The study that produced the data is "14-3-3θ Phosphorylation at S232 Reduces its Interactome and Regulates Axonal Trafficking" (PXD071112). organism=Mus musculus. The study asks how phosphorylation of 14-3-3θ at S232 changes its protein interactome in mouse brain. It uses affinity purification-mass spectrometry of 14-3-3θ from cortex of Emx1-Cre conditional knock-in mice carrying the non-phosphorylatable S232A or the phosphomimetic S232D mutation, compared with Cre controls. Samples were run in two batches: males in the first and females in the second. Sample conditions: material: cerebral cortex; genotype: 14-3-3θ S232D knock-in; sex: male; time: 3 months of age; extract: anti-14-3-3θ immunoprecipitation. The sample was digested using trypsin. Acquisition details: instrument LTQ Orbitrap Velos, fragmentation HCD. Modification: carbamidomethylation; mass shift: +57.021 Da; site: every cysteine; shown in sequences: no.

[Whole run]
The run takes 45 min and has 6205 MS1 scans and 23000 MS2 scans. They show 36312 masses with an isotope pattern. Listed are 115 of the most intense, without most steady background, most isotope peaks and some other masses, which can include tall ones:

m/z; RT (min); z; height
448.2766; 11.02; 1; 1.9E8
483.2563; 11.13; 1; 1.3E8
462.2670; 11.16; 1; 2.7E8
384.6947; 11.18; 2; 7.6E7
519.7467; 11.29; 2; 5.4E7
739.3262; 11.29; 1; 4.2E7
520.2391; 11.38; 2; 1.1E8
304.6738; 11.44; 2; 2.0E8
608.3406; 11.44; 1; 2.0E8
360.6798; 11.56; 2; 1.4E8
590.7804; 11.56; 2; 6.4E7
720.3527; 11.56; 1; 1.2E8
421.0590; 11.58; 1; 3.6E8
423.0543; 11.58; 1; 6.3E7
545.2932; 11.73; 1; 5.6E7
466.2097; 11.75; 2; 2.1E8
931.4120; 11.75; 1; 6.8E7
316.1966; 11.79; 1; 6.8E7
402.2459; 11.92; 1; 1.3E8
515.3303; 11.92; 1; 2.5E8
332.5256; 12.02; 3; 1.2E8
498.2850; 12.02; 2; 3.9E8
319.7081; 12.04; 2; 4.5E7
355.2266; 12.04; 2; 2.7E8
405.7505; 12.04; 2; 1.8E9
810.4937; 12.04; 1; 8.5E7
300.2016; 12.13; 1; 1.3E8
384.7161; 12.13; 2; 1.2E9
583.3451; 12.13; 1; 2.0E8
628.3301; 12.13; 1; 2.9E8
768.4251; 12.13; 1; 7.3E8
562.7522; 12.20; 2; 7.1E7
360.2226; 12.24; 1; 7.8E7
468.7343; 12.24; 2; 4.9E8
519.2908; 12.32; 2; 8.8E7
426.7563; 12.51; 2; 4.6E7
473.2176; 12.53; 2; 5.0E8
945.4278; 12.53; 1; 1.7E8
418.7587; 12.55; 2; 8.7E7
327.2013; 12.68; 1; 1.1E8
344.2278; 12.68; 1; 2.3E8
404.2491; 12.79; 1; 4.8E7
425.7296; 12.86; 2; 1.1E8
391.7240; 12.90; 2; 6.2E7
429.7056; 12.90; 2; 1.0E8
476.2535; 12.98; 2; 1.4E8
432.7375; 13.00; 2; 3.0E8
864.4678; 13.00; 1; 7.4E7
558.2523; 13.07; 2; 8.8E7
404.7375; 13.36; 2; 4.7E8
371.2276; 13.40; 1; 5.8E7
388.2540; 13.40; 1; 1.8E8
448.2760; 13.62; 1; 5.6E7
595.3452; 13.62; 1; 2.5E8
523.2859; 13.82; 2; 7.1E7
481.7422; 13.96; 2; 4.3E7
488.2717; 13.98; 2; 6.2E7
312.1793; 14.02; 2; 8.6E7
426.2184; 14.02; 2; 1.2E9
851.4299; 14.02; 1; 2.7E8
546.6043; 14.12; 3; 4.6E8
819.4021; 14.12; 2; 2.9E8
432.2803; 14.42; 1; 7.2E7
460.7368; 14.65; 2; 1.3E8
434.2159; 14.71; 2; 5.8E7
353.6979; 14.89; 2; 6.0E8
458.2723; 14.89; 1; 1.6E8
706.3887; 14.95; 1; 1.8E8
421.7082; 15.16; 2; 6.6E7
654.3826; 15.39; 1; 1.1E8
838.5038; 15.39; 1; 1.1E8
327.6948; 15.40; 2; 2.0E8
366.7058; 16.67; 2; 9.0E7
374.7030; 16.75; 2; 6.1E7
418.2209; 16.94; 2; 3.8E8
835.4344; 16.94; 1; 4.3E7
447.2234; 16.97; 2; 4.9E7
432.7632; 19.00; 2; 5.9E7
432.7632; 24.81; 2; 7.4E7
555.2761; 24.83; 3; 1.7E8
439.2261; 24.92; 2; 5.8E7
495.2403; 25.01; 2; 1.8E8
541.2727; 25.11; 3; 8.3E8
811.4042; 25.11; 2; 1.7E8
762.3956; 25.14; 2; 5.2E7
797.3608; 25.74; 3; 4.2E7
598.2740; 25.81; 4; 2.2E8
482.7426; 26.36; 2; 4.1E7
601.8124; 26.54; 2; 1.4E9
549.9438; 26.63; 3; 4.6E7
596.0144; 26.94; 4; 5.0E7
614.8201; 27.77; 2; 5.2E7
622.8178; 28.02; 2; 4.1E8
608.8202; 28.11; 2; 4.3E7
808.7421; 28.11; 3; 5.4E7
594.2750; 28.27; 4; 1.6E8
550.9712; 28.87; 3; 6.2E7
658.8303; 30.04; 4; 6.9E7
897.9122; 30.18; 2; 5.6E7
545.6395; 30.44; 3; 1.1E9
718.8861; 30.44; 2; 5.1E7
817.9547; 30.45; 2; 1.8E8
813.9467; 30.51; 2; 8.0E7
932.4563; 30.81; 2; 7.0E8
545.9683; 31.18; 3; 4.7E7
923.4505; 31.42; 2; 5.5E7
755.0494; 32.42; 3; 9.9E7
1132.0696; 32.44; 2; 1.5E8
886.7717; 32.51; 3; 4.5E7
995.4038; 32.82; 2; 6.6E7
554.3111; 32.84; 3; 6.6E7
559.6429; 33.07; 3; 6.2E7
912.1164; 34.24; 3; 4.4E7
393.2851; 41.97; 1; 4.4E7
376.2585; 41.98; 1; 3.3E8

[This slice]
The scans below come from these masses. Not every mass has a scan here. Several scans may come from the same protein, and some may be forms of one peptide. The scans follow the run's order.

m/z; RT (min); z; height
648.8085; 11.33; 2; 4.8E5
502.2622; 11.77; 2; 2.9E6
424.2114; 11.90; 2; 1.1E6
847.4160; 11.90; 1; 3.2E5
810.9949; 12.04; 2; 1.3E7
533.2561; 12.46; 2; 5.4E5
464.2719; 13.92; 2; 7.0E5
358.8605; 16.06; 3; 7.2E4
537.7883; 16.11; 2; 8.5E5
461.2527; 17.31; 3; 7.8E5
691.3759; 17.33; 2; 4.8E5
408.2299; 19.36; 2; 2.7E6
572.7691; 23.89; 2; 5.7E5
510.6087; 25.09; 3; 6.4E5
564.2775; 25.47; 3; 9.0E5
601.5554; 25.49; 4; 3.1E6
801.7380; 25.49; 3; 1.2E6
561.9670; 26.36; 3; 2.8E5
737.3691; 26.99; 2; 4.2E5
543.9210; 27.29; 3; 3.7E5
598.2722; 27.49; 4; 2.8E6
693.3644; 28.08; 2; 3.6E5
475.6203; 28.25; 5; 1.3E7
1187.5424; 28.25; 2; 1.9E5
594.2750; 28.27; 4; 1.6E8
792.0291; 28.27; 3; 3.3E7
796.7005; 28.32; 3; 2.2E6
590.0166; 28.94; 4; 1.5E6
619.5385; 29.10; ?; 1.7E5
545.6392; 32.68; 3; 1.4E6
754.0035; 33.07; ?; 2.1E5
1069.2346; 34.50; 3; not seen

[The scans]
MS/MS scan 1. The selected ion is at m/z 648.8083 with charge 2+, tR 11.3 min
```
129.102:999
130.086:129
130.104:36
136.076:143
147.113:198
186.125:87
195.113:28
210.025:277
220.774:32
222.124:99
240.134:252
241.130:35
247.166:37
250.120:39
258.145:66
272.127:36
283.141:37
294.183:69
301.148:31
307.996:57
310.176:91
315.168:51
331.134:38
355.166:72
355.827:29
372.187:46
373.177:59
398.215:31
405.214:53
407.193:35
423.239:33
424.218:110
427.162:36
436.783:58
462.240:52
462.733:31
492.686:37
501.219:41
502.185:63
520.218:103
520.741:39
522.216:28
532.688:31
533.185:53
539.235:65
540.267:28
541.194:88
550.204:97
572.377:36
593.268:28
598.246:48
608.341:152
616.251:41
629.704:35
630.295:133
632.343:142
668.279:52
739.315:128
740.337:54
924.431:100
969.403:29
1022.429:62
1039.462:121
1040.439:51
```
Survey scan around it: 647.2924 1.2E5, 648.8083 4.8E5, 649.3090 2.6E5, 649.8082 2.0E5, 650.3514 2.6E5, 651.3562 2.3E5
Peaks accounted for: none made
Hits: none found

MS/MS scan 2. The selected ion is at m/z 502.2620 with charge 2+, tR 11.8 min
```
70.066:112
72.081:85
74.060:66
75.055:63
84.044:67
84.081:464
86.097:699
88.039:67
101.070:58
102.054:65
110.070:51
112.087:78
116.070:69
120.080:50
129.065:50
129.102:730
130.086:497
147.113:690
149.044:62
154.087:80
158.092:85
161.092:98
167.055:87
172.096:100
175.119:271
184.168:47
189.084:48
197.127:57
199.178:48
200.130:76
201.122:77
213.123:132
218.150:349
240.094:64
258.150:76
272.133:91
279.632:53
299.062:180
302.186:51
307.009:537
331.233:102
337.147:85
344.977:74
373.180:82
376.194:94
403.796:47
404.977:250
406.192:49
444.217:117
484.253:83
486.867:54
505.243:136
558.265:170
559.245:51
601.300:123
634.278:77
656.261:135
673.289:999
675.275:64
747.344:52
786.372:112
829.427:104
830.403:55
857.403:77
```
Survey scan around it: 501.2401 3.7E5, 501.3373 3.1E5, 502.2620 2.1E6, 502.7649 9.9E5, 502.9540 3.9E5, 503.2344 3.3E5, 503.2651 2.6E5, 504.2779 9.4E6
Peaks accounted for: 673.289 b6+, 129.102 y1-H2O+, 86.097 imm. L/I, 147.113 y1+, 130.086 y1-NH3+, 84.081 imm. K-NH3, 218.150 y2+, 558.265 b5+, 656.261 b6-NH3+, 444.217 b4+, 786.372 b7+, 331.233 y3+, 272.133 b2+, 337.147 b6++, 373.180 b3+, 112.087 imm. R-NH3, 201.122 y2-NH3+, 857.403 b8+, 88.039 imm. D, 74.060 imm. T, 830.403 y8-NH3+, 279.632 b5++
Hits:
* RDTANDLAK [almost certain]

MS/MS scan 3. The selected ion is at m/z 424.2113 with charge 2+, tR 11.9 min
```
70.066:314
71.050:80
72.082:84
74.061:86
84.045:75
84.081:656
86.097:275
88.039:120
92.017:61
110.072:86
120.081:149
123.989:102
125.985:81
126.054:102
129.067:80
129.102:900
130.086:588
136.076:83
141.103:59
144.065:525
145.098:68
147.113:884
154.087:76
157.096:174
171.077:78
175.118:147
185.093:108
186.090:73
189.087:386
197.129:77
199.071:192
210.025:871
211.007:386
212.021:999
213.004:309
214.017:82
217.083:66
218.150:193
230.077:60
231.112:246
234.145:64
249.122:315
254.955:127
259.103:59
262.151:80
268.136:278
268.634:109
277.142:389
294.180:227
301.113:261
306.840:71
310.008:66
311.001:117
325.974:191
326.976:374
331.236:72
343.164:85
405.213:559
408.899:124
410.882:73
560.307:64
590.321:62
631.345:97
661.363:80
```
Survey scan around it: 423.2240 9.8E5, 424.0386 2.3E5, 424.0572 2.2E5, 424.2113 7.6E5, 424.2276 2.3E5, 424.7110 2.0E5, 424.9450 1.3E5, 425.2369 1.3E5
Compared with scan 2, this peptide measures about 156.10 Da lighter. Recurring here: that scan's y1+, y2+ and y3+. Shifted by that mass: scan 2's b3+ to 217.083 (b2+ here).
Peaks accounted for: 129.102 y1-H2O+, 147.113 y1+, 84.081 imm. K-NH3, 130.086 y1-NH3+, 189.087 a2+, 86.097 imm. L/I, 218.150 y2+, 199.071 b2-H2O+, 88.039 a1+, 631.345 y6+, 74.061 imm. T, 343.164 internal NDL, 331.236 y3+, 217.083 b2+, 560.307 y5+
Hits:
* DTANDLAK [highly likely]

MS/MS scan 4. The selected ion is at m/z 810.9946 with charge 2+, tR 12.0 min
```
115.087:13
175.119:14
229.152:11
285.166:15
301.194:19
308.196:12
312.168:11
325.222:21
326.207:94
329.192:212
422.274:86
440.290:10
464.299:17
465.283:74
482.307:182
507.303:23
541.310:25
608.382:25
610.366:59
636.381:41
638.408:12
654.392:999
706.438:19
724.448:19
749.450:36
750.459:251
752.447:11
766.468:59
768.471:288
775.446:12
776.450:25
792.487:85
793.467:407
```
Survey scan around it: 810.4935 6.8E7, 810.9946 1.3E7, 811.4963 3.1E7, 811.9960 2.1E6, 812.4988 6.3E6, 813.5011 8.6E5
Peaks accounted for: none made
Hits: unidentified

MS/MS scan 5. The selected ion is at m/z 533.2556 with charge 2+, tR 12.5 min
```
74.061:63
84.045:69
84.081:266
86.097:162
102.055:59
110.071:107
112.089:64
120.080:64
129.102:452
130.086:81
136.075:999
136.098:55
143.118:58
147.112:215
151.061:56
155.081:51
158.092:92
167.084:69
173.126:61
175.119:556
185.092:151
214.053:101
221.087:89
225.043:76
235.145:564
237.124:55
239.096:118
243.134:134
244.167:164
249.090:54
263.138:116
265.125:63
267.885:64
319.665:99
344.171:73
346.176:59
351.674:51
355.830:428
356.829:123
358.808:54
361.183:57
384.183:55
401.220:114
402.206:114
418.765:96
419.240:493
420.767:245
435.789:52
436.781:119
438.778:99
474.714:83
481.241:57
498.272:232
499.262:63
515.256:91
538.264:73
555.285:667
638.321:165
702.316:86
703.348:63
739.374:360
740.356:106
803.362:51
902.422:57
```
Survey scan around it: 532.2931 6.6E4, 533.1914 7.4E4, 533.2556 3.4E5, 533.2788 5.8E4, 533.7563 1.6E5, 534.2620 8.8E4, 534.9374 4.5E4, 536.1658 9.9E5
Peaks accounted for: 136.075 imm. Y, 555.285 y5+, 235.145 a2+, 739.374 y7-CH4SO+, 498.272 y4+, 638.321 y6-CH4SO+, 263.138 b2+, 401.220 y3+, 702.316 y6+, 474.714 y8-H2O++, 538.264 y5-NH3+, 84.045 imm. E-H2O, 74.061 imm. T, 102.055 imm. E, 346.176 b3-H2O+, 481.241 y4-NH3+, 384.183 y3-NH3+, 803.362 y7+
Hits:
* VYTM[+15.9949]GPPRE [almost certain]

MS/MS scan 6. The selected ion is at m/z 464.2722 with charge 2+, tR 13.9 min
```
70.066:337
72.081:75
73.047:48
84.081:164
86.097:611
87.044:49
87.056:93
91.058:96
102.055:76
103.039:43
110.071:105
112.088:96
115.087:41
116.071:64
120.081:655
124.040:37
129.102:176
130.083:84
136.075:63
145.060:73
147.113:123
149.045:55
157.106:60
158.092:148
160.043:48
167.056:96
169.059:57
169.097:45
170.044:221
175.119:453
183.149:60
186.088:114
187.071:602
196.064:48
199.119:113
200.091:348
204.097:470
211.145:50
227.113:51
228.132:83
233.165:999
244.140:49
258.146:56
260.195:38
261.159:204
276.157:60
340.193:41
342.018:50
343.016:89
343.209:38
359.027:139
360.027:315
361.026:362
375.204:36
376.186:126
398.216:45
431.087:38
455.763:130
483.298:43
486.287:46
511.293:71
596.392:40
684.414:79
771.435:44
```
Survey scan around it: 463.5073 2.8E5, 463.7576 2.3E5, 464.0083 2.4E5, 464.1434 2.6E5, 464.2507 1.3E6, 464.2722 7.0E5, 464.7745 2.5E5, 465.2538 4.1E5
Peaks accounted for: 86.097 imm. L/I, 175.119 y1+, 70.066 imm. P, 158.092 y1-NH3+, 455.763 p-NH3++, 112.088 imm. R-NH3, 102.055 imm. E, 511.293 b5+, 227.113 b2-NH3+, 244.140 b2+, 398.216 b4+, 771.435 y7+
Hits:
* RSPGLLER [highly likely]

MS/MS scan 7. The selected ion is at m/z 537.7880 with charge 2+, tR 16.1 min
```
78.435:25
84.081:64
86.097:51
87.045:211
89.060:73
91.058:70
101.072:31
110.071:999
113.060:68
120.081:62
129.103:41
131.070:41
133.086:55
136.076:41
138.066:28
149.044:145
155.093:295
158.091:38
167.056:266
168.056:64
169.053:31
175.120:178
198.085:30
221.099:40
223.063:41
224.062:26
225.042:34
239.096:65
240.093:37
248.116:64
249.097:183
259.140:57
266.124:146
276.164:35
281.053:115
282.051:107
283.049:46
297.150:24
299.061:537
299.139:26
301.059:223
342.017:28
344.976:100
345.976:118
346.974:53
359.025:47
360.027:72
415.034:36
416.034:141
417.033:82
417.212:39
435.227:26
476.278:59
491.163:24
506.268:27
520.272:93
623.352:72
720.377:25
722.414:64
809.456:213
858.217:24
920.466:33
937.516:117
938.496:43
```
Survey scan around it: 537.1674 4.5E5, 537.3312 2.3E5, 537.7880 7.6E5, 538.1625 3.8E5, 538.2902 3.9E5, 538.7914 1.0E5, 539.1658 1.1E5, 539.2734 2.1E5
Peaks accounted for: 110.071 imm. H, 809.456 y7+, 249.097 b2-NH3+, 175.120 y1+, 266.124 b2+, 937.516 y8+, 623.352 y5+, 722.414 y6+, 248.116 b2-H2O+, 120.081 imm. F, 476.278 y4+, 259.140 y2-NH3+, 158.091 y1-NH3+, 276.164 y2+, 920.466 y8-NH3+, 101.072 imm. Q, 435.227 internal SVFT
Hits:
* HQSVFTVTR [almost certain]

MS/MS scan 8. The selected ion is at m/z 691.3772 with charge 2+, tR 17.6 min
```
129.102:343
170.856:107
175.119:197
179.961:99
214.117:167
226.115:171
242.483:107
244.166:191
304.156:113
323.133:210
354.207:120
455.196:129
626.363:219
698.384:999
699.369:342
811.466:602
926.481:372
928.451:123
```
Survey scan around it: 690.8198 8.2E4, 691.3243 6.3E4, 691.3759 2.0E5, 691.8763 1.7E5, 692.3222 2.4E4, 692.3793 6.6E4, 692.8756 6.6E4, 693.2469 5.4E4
Peaks accounted for: 698.384 y6+, 811.466 y7+, 926.481 y8+, 175.119 y1+, 214.117 b2+, 304.156 y2+
Hits:
* VNNKDLPSPIER [highly likely]

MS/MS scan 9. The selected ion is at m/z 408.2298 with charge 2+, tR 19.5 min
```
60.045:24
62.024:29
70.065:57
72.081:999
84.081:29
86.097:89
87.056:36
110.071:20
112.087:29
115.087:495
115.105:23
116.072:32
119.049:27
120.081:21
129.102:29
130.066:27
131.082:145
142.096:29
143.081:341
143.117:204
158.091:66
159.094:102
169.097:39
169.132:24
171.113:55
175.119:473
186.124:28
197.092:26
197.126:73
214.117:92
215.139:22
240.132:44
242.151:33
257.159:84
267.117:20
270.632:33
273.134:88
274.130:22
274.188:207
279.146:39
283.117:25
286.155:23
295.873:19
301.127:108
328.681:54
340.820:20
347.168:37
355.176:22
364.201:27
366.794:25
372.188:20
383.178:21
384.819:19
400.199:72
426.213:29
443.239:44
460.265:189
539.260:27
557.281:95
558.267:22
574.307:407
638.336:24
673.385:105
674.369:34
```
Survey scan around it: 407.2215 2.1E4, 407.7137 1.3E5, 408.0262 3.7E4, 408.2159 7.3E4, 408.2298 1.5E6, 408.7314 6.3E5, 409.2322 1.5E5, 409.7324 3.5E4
Peaks accounted for: 72.081 imm. V, 115.087 a2+, 175.119 y1+, 574.307 y4+, 143.081 b2+, 143.117 internal AV-CO, 460.265 y3+, 557.281 y4-NH3+, 214.117 internal VN, 400.199 internal NVW, 158.091 y1-NH3+, 171.113 internal AV, 328.681 y5-NH3++, 443.239 y3-NH3+, 279.146 y4-NH3++, 87.056 imm. N, 242.151 b3+, 112.087 imm. R-NH3, 186.124 internal VN-CO, 364.201 y6-NH3++, 286.155 internal VW
Hits:
* AAVNVWR [about even]
* AAVNWVR [less likely]
Two adjacent residues could be the other way round.

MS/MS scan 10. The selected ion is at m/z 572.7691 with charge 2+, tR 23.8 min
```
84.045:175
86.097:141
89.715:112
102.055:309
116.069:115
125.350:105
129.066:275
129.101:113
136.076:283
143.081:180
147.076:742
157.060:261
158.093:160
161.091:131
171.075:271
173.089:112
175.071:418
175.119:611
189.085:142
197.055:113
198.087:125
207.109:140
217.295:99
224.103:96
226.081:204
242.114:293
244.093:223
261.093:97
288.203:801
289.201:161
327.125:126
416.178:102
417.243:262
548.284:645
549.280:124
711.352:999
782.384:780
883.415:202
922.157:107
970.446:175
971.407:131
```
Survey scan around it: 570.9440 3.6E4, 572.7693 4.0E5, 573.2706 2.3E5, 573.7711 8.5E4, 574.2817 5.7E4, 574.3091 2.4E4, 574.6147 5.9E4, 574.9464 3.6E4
Peaks accounted for: none made
Hits: unassigned

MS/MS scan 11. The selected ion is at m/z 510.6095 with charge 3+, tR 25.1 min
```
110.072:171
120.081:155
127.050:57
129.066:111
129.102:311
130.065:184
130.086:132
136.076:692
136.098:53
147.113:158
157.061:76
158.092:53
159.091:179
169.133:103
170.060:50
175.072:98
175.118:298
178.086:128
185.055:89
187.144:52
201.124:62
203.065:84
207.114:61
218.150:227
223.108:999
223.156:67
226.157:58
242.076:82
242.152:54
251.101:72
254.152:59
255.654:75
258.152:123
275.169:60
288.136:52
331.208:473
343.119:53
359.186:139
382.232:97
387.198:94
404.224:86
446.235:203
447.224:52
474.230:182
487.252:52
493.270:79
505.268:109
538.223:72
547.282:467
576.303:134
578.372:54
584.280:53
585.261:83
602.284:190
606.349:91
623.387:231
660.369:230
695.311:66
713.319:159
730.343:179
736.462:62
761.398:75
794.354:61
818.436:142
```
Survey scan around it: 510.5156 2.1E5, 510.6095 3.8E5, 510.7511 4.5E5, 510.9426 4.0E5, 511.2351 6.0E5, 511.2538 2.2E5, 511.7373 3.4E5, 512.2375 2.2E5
Peaks accounted for: 175.118 y1+, 623.387 b6+, 602.284 y5-CH4SO+, 474.230 y4-CH4SO+, 730.343 y6-CH4SO+, 387.198 y3-CH4SO+, 606.349 b6-NH3+, 493.270 b5-NH3+, 255.654 b5++, 538.223 y4+, 736.462 b7+, 794.354 y6+, 158.092 y1-NH3+
Hits:
* KGPVQLIQQSEM[+15.9949]R [highly likely]

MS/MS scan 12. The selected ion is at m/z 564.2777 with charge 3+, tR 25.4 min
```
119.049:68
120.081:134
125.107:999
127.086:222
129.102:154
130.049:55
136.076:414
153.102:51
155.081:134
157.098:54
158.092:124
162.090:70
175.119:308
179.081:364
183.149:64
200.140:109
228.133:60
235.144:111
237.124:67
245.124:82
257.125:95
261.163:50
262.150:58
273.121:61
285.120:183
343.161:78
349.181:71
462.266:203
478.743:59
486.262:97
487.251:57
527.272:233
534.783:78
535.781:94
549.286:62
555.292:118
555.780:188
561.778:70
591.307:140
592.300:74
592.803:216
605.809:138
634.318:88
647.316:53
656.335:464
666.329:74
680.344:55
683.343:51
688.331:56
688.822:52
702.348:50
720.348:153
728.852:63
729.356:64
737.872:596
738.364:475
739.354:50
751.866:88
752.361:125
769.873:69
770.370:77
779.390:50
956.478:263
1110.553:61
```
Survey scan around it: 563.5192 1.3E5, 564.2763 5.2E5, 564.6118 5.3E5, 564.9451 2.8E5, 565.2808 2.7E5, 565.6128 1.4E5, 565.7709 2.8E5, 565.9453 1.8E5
Peaks accounted for: none made
Hits: no peptide assigned

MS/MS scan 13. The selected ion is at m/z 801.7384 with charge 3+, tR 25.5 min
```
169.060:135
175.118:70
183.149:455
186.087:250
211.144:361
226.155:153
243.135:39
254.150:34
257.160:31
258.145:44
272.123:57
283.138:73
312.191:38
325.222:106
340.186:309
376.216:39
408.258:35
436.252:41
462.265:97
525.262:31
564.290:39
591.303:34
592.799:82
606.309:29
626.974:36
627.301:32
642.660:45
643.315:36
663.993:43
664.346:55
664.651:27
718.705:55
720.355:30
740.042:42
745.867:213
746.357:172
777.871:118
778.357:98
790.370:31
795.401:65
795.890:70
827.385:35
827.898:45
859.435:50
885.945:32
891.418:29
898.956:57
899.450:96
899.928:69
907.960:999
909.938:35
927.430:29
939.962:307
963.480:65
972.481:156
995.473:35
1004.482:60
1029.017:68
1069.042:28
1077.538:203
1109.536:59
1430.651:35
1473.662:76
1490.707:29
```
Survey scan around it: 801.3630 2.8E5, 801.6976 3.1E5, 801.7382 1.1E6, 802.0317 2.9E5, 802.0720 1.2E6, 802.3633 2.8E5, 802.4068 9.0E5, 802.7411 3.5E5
Peaks accounted for: 340.186 internal PLE, 939.962 y16++, 186.087 b2+, 169.060 b2-NH3+, 777.871 y13++, 325.222 internal PKV, 462.265 y4+, 283.138 b3+, 175.118 y1+, 1004.482 y17++, 1109.536 y19++, 859.435 y7-NH3+, 740.042 y19+++, 564.290 y10++, 995.473 y17-H2O++, 827.385 y14++, 591.303 y5+, 525.262 b5+, 720.355 y6+
Hits:
* GQPLEPKVYTM[+31.9898]GPPREELSSR [highly likely]

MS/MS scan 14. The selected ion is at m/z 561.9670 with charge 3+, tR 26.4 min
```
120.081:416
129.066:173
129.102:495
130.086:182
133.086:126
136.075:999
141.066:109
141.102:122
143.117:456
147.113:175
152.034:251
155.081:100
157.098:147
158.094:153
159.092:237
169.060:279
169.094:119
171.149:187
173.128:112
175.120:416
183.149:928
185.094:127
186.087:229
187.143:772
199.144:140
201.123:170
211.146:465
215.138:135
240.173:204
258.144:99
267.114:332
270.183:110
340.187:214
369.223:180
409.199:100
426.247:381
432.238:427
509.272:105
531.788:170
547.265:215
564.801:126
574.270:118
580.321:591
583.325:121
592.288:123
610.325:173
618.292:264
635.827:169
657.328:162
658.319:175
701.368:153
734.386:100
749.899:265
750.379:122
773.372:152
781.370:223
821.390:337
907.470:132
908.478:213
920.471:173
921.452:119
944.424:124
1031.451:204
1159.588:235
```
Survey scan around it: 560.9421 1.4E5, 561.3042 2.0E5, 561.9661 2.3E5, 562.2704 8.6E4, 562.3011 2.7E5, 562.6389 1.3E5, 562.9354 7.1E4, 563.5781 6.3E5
Peaks accounted for: 136.075 imm. Y, 580.321 y10++, 175.120 y1+, 426.247 y4+, 821.390 y7+, 169.060 b2-NH3+, 749.899 y13++, 186.087 b2+, 340.187 internal PLE, 369.223 y3+, 920.471 y8+, 531.788 y9++, 635.827 y11-H2O++, 158.094 a2+, 701.368 y12++, 734.386 internal PK[+14.0157]VYTM
Hits:
* GQPLEPK[+14.0157]VYTMGPPR [highly likely]

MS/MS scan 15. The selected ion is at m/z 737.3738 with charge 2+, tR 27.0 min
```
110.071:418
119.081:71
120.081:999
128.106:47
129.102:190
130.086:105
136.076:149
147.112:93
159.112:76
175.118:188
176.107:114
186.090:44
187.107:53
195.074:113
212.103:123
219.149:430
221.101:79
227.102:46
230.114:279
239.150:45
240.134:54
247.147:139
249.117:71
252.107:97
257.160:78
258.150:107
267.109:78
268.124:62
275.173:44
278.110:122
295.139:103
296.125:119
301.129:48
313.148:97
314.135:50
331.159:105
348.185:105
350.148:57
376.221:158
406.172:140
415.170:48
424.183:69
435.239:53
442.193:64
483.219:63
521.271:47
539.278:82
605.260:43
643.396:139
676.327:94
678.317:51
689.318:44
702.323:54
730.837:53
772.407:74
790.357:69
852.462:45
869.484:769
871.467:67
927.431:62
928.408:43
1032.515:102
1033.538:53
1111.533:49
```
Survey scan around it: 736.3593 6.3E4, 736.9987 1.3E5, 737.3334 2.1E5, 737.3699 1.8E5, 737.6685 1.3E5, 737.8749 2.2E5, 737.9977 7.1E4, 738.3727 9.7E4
Peaks accounted for: 869.484 y8+, 230.114 b2+, 175.118 y1+, 136.076 imm. Y, 643.396 y6+, 212.103 b2-H2O+, 331.159 b3+, 313.148 b3-H2O+, 257.160 y2-NH3+, 424.183 b4-H2O+, 442.193 b4+, 483.219 internal PEANA, 702.323 b6+, 435.239 y8++, 314.135 b3-NH3+, 852.462 y8-NH3+, 605.260 b5+
Hits:
* QTTQ[-17.0265]YPEANALVR [more likely than not]

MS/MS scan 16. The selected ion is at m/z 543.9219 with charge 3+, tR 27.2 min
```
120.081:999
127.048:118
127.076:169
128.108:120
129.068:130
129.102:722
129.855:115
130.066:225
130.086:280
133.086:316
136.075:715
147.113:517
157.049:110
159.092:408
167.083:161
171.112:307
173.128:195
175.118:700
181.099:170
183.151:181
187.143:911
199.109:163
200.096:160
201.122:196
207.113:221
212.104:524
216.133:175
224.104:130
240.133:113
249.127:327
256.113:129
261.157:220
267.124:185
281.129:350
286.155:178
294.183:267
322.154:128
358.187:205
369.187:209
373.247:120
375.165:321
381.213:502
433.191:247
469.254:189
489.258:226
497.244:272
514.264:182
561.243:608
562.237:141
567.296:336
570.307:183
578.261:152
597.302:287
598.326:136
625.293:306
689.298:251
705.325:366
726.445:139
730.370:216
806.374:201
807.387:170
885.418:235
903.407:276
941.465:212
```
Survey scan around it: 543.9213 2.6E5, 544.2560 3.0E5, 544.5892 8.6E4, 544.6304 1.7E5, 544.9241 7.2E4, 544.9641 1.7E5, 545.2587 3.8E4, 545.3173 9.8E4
Peaks accounted for: 120.081 imm. F, 129.102 y1-H2O+, 136.075 imm. Y, 561.243 b4+, 147.113 y1+, 381.213 y3+, 159.092 imm. W, 281.129 b4++, 567.296 y4+, 130.086 y1-NH3+, 294.183 y2+, 689.298 b5+, 433.191 b3+, 730.370 y5+, 941.465 y7+
Hits:
* M[+15.9949]REQQPNYWSFK [almost certain]

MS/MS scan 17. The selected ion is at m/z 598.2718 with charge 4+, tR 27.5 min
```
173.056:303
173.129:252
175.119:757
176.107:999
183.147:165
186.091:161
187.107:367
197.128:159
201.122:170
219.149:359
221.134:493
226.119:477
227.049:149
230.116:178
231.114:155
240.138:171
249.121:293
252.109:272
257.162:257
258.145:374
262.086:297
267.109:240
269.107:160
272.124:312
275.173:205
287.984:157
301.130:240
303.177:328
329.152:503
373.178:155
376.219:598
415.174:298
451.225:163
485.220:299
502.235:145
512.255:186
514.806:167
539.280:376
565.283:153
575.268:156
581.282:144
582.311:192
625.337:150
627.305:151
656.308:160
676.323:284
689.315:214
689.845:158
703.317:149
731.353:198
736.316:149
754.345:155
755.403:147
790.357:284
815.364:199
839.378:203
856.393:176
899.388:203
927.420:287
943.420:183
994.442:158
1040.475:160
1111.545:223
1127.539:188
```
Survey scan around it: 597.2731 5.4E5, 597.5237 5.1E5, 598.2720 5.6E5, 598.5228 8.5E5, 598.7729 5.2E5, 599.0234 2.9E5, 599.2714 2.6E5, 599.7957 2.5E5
Peaks accounted for: 376.219 y3+, 226.119 y5+++, 539.280 y4+, 258.145 y2-NH3+, 272.124 b3+, 173.056 b2+, 415.174 internal NHY, 927.420 y15-NH3++, 257.162 y2-H2O+, 275.173 y2+, 512.255 y8-NH3++, 754.345 y12-NH3++, 502.235 b5-H2O+
Hits:
* GDVFTCSVM[+15.9949]HEALHNHYTQK [less likely]

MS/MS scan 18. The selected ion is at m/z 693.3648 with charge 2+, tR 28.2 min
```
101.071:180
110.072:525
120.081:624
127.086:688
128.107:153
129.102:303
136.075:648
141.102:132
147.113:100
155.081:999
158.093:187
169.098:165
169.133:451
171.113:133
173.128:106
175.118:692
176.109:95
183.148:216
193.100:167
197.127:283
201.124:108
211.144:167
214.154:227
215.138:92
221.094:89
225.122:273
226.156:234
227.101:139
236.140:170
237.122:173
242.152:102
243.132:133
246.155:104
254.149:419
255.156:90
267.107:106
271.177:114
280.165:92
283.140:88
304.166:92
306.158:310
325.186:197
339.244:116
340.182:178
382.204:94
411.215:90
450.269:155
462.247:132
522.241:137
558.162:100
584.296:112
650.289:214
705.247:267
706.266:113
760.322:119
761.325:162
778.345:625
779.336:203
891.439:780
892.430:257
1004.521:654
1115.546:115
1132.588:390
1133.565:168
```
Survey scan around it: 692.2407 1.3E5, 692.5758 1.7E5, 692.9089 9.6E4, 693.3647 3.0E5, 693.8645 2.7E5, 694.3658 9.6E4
Peaks accounted for: 155.081 b2+, 891.439 y7+, 175.118 y1+, 127.086 a2+, 1004.521 y8+, 778.345 y6+, 169.133 internal PV-CO, 254.149 b3+, 1132.588 y9+, 306.158 y2+, 197.127 internal PV, 226.156 a3+, 650.289 y5+, 325.186 internal PVQ, 158.093 y1-NH3+, 101.071 imm. Q, 236.140 b3-H2O+, 761.325 y6-NH3+, 522.241 y4+, 1115.546 y9-NH3+, 382.204 b4+
Hits:
* GPVQLIQQSEMR [almost certain]

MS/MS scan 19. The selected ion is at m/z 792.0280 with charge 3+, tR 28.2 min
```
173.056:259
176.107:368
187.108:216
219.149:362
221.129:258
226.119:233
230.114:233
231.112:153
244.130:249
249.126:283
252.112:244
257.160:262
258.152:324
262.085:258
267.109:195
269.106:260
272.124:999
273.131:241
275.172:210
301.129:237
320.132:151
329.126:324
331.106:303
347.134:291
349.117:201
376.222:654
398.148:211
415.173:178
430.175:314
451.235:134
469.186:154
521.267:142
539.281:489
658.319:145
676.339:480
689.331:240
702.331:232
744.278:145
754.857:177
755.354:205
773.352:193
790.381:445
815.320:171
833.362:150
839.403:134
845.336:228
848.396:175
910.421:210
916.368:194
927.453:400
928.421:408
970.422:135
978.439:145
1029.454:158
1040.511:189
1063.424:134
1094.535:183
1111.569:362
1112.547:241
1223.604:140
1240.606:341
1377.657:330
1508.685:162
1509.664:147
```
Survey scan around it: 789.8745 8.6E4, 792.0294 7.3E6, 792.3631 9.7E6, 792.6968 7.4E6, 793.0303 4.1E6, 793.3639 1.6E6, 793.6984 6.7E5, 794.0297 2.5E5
Peaks accounted for: 272.124 b3+, 376.222 y3+, 539.281 y4+, 676.339 y5+, 790.381 y6+, 927.453 y7+, 1111.569 y9+, 1240.606 y10+, 1377.657 y11+, 331.106 internal TCS-H2O, 257.160 y2-H2O+, 269.106 internal MH, 173.056 b2+, 262.085 internal TC, 244.130 a3+, 689.331 y11++, 301.129 internal HY, 230.114 internal TQ, 187.108 internal SV, 398.148 internal MHE, 275.172 y2+, 910.421 y7-NH3+, 755.354 y12++ 13C, 349.117 internal TCS, 267.109 internal HE, 773.352 y6-NH3+, 1040.511 y8+, 1094.535 y9-NH3+, 415.173 internal NHY, 754.857 y12++, 1508.685 y12+, 469.186 internal MHEA, 658.319 y5-H2O+, 978.439 y16++, 521.267 y4-H2O+, 1223.604 y10-NH3+, 839.403 y14-NH3++
Hits:
* GDVFTCSVMHEALHNHYTQK [almost certain]

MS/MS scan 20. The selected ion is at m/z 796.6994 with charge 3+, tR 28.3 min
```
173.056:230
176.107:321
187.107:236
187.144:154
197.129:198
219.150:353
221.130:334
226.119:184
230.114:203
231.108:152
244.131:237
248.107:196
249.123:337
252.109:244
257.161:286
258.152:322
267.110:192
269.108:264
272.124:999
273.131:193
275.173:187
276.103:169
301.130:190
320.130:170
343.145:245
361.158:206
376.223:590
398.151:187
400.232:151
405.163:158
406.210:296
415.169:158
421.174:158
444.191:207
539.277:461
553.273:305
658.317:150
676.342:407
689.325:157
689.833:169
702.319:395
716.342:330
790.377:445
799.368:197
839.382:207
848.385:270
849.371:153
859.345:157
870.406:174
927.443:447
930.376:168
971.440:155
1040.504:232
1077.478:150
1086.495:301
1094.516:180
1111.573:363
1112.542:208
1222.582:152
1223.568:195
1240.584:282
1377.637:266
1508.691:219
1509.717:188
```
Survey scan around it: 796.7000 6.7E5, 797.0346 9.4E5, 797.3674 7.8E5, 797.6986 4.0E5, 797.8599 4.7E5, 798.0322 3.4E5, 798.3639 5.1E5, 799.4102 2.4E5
Peaks accounted for: none made
Hits: unassigned

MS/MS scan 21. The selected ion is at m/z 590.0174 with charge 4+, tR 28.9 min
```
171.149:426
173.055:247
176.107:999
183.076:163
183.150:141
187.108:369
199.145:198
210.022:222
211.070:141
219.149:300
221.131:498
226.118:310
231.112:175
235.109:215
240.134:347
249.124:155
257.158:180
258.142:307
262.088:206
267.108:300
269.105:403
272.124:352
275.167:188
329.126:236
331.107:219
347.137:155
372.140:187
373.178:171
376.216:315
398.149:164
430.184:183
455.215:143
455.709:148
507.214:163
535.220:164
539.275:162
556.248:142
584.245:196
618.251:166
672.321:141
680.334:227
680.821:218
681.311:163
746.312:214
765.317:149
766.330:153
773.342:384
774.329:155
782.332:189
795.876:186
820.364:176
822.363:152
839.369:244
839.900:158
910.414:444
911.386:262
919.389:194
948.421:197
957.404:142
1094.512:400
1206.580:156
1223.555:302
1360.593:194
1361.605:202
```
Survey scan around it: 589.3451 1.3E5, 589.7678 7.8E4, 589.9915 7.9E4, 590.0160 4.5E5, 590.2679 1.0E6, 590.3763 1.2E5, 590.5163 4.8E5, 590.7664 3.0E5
Relative to scan 19, this peptide measures about 17.02 Da lighter. Recurring here: that scan's b2+, b3+, y2+, y3+ and y4+. Shifted by that mass, divided by the ion's charge: that scan's y7+ to 910.414, y11++ to 680.821.
Peaks accounted for: 910.414 y7+, 272.124 b3+, 376.216 y3+, 226.118 y5+++, 258.142 y2-NH3+, 173.055 b2+, 329.126 internal CSV-H2O, 680.821 y11++, 275.167 y2+, 372.140 internal HN[-17.0265]H, 795.876 y13++, 257.158 y2-H2O+, 398.149 internal MHE, 539.275 y4+, 347.137 internal CSV, 455.709 y7++
Hits:
* GDVFTCSVMHEALHN[-17.0265]HYTQK [more likely than not]

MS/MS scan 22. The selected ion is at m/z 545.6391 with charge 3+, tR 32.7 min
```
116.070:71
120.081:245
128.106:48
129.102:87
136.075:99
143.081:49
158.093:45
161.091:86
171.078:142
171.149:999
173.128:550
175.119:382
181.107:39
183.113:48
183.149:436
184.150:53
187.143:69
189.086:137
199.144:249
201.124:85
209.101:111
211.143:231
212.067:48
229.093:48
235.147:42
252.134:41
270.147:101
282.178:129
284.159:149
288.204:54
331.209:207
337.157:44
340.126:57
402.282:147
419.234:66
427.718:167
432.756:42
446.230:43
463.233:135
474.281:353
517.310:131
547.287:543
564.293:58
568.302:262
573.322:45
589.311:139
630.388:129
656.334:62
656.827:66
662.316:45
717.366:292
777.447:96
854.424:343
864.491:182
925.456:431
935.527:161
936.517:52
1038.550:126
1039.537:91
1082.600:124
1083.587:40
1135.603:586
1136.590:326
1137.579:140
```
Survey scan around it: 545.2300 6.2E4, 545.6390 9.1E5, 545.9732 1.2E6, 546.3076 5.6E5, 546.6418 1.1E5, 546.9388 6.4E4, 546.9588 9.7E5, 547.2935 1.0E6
Peaks accounted for: 175.119 y1+, 120.081 imm. F, 864.491 y7+, 935.527 y8+, 402.282 y3+, 517.310 y4+, 630.388 y5+, 1082.600 y9+, 158.093 y1-NH3+, 432.756 y7++
Hits:
* T[-18.0106]LNNKFASFIDKVR [more likely than not]

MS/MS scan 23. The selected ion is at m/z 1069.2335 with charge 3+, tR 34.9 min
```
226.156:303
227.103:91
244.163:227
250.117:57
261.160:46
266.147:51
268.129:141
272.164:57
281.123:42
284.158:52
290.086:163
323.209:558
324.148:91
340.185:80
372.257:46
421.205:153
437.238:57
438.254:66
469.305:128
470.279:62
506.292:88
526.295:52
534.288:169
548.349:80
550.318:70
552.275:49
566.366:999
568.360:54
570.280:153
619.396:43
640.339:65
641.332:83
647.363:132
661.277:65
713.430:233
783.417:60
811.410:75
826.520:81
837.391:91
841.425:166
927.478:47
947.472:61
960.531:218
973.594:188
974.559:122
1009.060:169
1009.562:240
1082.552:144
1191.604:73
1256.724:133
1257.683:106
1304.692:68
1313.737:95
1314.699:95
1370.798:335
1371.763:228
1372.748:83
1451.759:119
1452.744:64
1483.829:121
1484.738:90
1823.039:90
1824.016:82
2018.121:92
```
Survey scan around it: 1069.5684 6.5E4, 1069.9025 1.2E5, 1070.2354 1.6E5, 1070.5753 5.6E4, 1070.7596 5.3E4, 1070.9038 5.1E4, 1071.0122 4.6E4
Peaks accounted for: 566.366 y5+, 1370.798 y13+, 1009.562 y19++ 13C, 713.430 y6+, 244.163 y2+, 960.531 y18++, 973.594 y8+, 534.288 internal PPPEL, 1009.060 y19++, 421.205 internal PPPE, 1256.724 y11+, 469.305 y4+, 1483.829 y14+, 1313.737 y12+, 1823.039 y17+, 826.520 y7+, 340.185 internal PEL, 550.318 internal PPELL, 437.238 internal PPEL, 284.158 internal PSV, 266.147 internal PSV-H2O, 372.257 y3+
Hits:
* VAPSTCSKPTCPPPELLGGPSVFIFPPKPK [highly likely]

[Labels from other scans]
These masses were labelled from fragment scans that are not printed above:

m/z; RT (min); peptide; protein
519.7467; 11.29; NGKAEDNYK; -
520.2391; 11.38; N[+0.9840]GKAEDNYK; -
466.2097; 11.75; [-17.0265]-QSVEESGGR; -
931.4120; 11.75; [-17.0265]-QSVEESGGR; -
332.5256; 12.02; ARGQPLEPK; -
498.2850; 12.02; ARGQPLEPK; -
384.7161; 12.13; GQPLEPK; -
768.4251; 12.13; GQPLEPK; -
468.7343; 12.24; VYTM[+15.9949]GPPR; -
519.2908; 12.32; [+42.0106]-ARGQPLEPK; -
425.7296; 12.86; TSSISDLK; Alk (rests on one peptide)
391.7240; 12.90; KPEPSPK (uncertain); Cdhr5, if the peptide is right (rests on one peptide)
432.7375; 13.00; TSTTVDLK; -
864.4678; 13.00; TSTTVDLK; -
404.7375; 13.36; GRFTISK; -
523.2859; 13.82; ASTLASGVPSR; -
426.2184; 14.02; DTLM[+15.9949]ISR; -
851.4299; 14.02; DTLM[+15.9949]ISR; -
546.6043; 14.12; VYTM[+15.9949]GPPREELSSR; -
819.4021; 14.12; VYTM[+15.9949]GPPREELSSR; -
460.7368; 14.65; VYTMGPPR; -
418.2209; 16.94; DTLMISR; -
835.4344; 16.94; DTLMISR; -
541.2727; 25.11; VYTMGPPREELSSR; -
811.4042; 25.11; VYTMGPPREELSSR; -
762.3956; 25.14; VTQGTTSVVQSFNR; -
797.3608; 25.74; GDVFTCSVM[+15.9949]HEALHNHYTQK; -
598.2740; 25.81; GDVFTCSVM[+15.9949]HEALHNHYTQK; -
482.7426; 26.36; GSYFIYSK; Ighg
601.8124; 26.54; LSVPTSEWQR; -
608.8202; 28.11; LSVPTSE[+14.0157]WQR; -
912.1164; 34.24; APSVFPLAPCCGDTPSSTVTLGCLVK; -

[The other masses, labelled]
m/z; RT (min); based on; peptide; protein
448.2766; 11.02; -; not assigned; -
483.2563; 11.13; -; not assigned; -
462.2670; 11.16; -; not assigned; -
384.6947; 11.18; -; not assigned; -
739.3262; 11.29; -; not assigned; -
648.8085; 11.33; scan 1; not assigned; -
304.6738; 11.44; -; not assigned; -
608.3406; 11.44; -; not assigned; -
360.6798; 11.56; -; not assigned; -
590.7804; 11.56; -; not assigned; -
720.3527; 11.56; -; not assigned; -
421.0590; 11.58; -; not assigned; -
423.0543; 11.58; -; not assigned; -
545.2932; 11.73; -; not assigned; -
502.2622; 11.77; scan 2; RDTANDLAK; Kctd16
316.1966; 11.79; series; likely a PEG-type polymer or detergent, in a series 44.026 Da apart in neutral mass; -
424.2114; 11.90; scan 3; DTANDLAK; Kctd16
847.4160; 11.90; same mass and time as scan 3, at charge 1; DTANDLAK; Kctd16
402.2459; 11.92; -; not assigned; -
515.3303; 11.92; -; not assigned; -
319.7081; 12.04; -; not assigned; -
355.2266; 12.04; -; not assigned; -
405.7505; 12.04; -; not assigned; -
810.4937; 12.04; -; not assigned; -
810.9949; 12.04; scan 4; not assigned; -
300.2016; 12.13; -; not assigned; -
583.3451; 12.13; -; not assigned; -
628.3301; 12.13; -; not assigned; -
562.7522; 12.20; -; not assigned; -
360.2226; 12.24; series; likely a PEG-type polymer or detergent, in a series 44.026 Da apart in neutral mass; -
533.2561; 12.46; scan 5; VYTM[+15.9949]GPPRE; -
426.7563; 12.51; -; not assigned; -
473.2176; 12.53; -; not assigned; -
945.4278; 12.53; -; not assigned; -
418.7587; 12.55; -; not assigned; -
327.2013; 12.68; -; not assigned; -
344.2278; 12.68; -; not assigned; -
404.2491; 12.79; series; likely a PEG-type polymer or detergent, in a series 44.026 Da apart in neutral mass; -
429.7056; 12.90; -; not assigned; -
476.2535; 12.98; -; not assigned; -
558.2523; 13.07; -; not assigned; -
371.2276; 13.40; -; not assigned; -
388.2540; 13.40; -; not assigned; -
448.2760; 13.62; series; likely a PEG-type polymer or detergent, in a series 44.026 Da apart in neutral mass; -
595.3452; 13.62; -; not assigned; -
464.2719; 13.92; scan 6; RSPGLLER; Ankrd34a
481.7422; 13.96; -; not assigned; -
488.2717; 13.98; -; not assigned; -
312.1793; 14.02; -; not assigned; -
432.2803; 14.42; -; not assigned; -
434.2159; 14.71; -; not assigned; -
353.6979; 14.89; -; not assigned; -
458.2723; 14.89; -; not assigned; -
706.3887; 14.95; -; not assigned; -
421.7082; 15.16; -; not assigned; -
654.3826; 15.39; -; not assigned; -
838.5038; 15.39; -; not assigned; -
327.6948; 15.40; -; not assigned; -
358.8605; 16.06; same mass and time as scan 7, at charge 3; HQSVFTVTR; C1qc
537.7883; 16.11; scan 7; HQSVFTVTR; C1qc
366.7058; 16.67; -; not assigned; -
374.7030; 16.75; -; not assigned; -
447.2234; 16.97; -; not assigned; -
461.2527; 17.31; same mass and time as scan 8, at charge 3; VNNKDLPSPIER; Ighg
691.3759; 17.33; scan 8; VNNKDLPSPIER; Ighg
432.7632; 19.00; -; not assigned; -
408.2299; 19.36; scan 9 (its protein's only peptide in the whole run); AAVNVWR (uncertain); Grin1, if the peptide is right (rests on one peptide)
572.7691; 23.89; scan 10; not assigned; -
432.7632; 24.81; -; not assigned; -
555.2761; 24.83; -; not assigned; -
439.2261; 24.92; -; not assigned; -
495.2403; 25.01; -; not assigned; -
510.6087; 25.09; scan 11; KGPVQLIQQSEM[+15.9949]R; Kctd16
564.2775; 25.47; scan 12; not assigned; -
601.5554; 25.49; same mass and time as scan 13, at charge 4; GQPLEPKVYTM[+31.9898]GPPREELSSR; -
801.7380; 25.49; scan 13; GQPLEPKVYTM[+31.9898]GPPREELSSR; -
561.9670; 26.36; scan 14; GQPLEPK[+14.0157]VYTMGPPR; -
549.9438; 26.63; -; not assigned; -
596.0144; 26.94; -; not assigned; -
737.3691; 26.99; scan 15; QTTQ[-17.0265]YPEANALVR (uncertain); C1qc, if the peptide is right
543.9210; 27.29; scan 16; M[+15.9949]REQQPNYWSFK; a variant or close relative of Srcin1
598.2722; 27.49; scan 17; GDVFTCSVM[+15.9949]HEALHNHYTQK (only a guess); -
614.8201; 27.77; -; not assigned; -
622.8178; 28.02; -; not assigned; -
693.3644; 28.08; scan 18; GPVQLIQQSEMR; Kctd16
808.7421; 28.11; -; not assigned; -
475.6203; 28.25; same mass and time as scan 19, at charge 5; GDVFTCSVMHEALHNHYTQK; -
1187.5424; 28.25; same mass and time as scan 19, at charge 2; GDVFTCSVMHEALHNHYTQK; -
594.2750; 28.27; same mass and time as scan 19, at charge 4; GDVFTCSVMHEALHNHYTQK; -
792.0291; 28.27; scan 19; GDVFTCSVMHEALHNHYTQK; -
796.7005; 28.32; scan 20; not assigned; -
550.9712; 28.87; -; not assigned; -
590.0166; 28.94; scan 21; GDVFTCSVMHEALHN[-17.0265]HYTQK (uncertain); -
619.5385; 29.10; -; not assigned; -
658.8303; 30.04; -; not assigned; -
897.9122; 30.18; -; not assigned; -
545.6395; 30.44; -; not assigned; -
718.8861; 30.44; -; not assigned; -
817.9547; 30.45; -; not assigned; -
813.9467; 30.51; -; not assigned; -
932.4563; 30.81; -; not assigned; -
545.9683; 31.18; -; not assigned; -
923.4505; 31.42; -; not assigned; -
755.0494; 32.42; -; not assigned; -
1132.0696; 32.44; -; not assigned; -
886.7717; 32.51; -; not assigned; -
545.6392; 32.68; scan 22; T[-18.0106]LNNKFASFIDKVR (uncertain); KRT2 of Homo sapiens (or a close relative), a contaminant, if the peptide is right
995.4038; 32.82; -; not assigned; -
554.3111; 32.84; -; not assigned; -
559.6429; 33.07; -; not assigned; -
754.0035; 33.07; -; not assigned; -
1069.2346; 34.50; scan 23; VAPSTCSKPTCPPPELLGGPSVFIFPPKPK; -
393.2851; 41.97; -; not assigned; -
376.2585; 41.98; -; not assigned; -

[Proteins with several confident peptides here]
- Scans 2, 3, 11 and 18: 4 peptides of BTB/POZ domain-containing protein KCTD16 (Kctd16, Q5DTY9). These scans cover residues 59-67 and 347-359 of its 427 residues.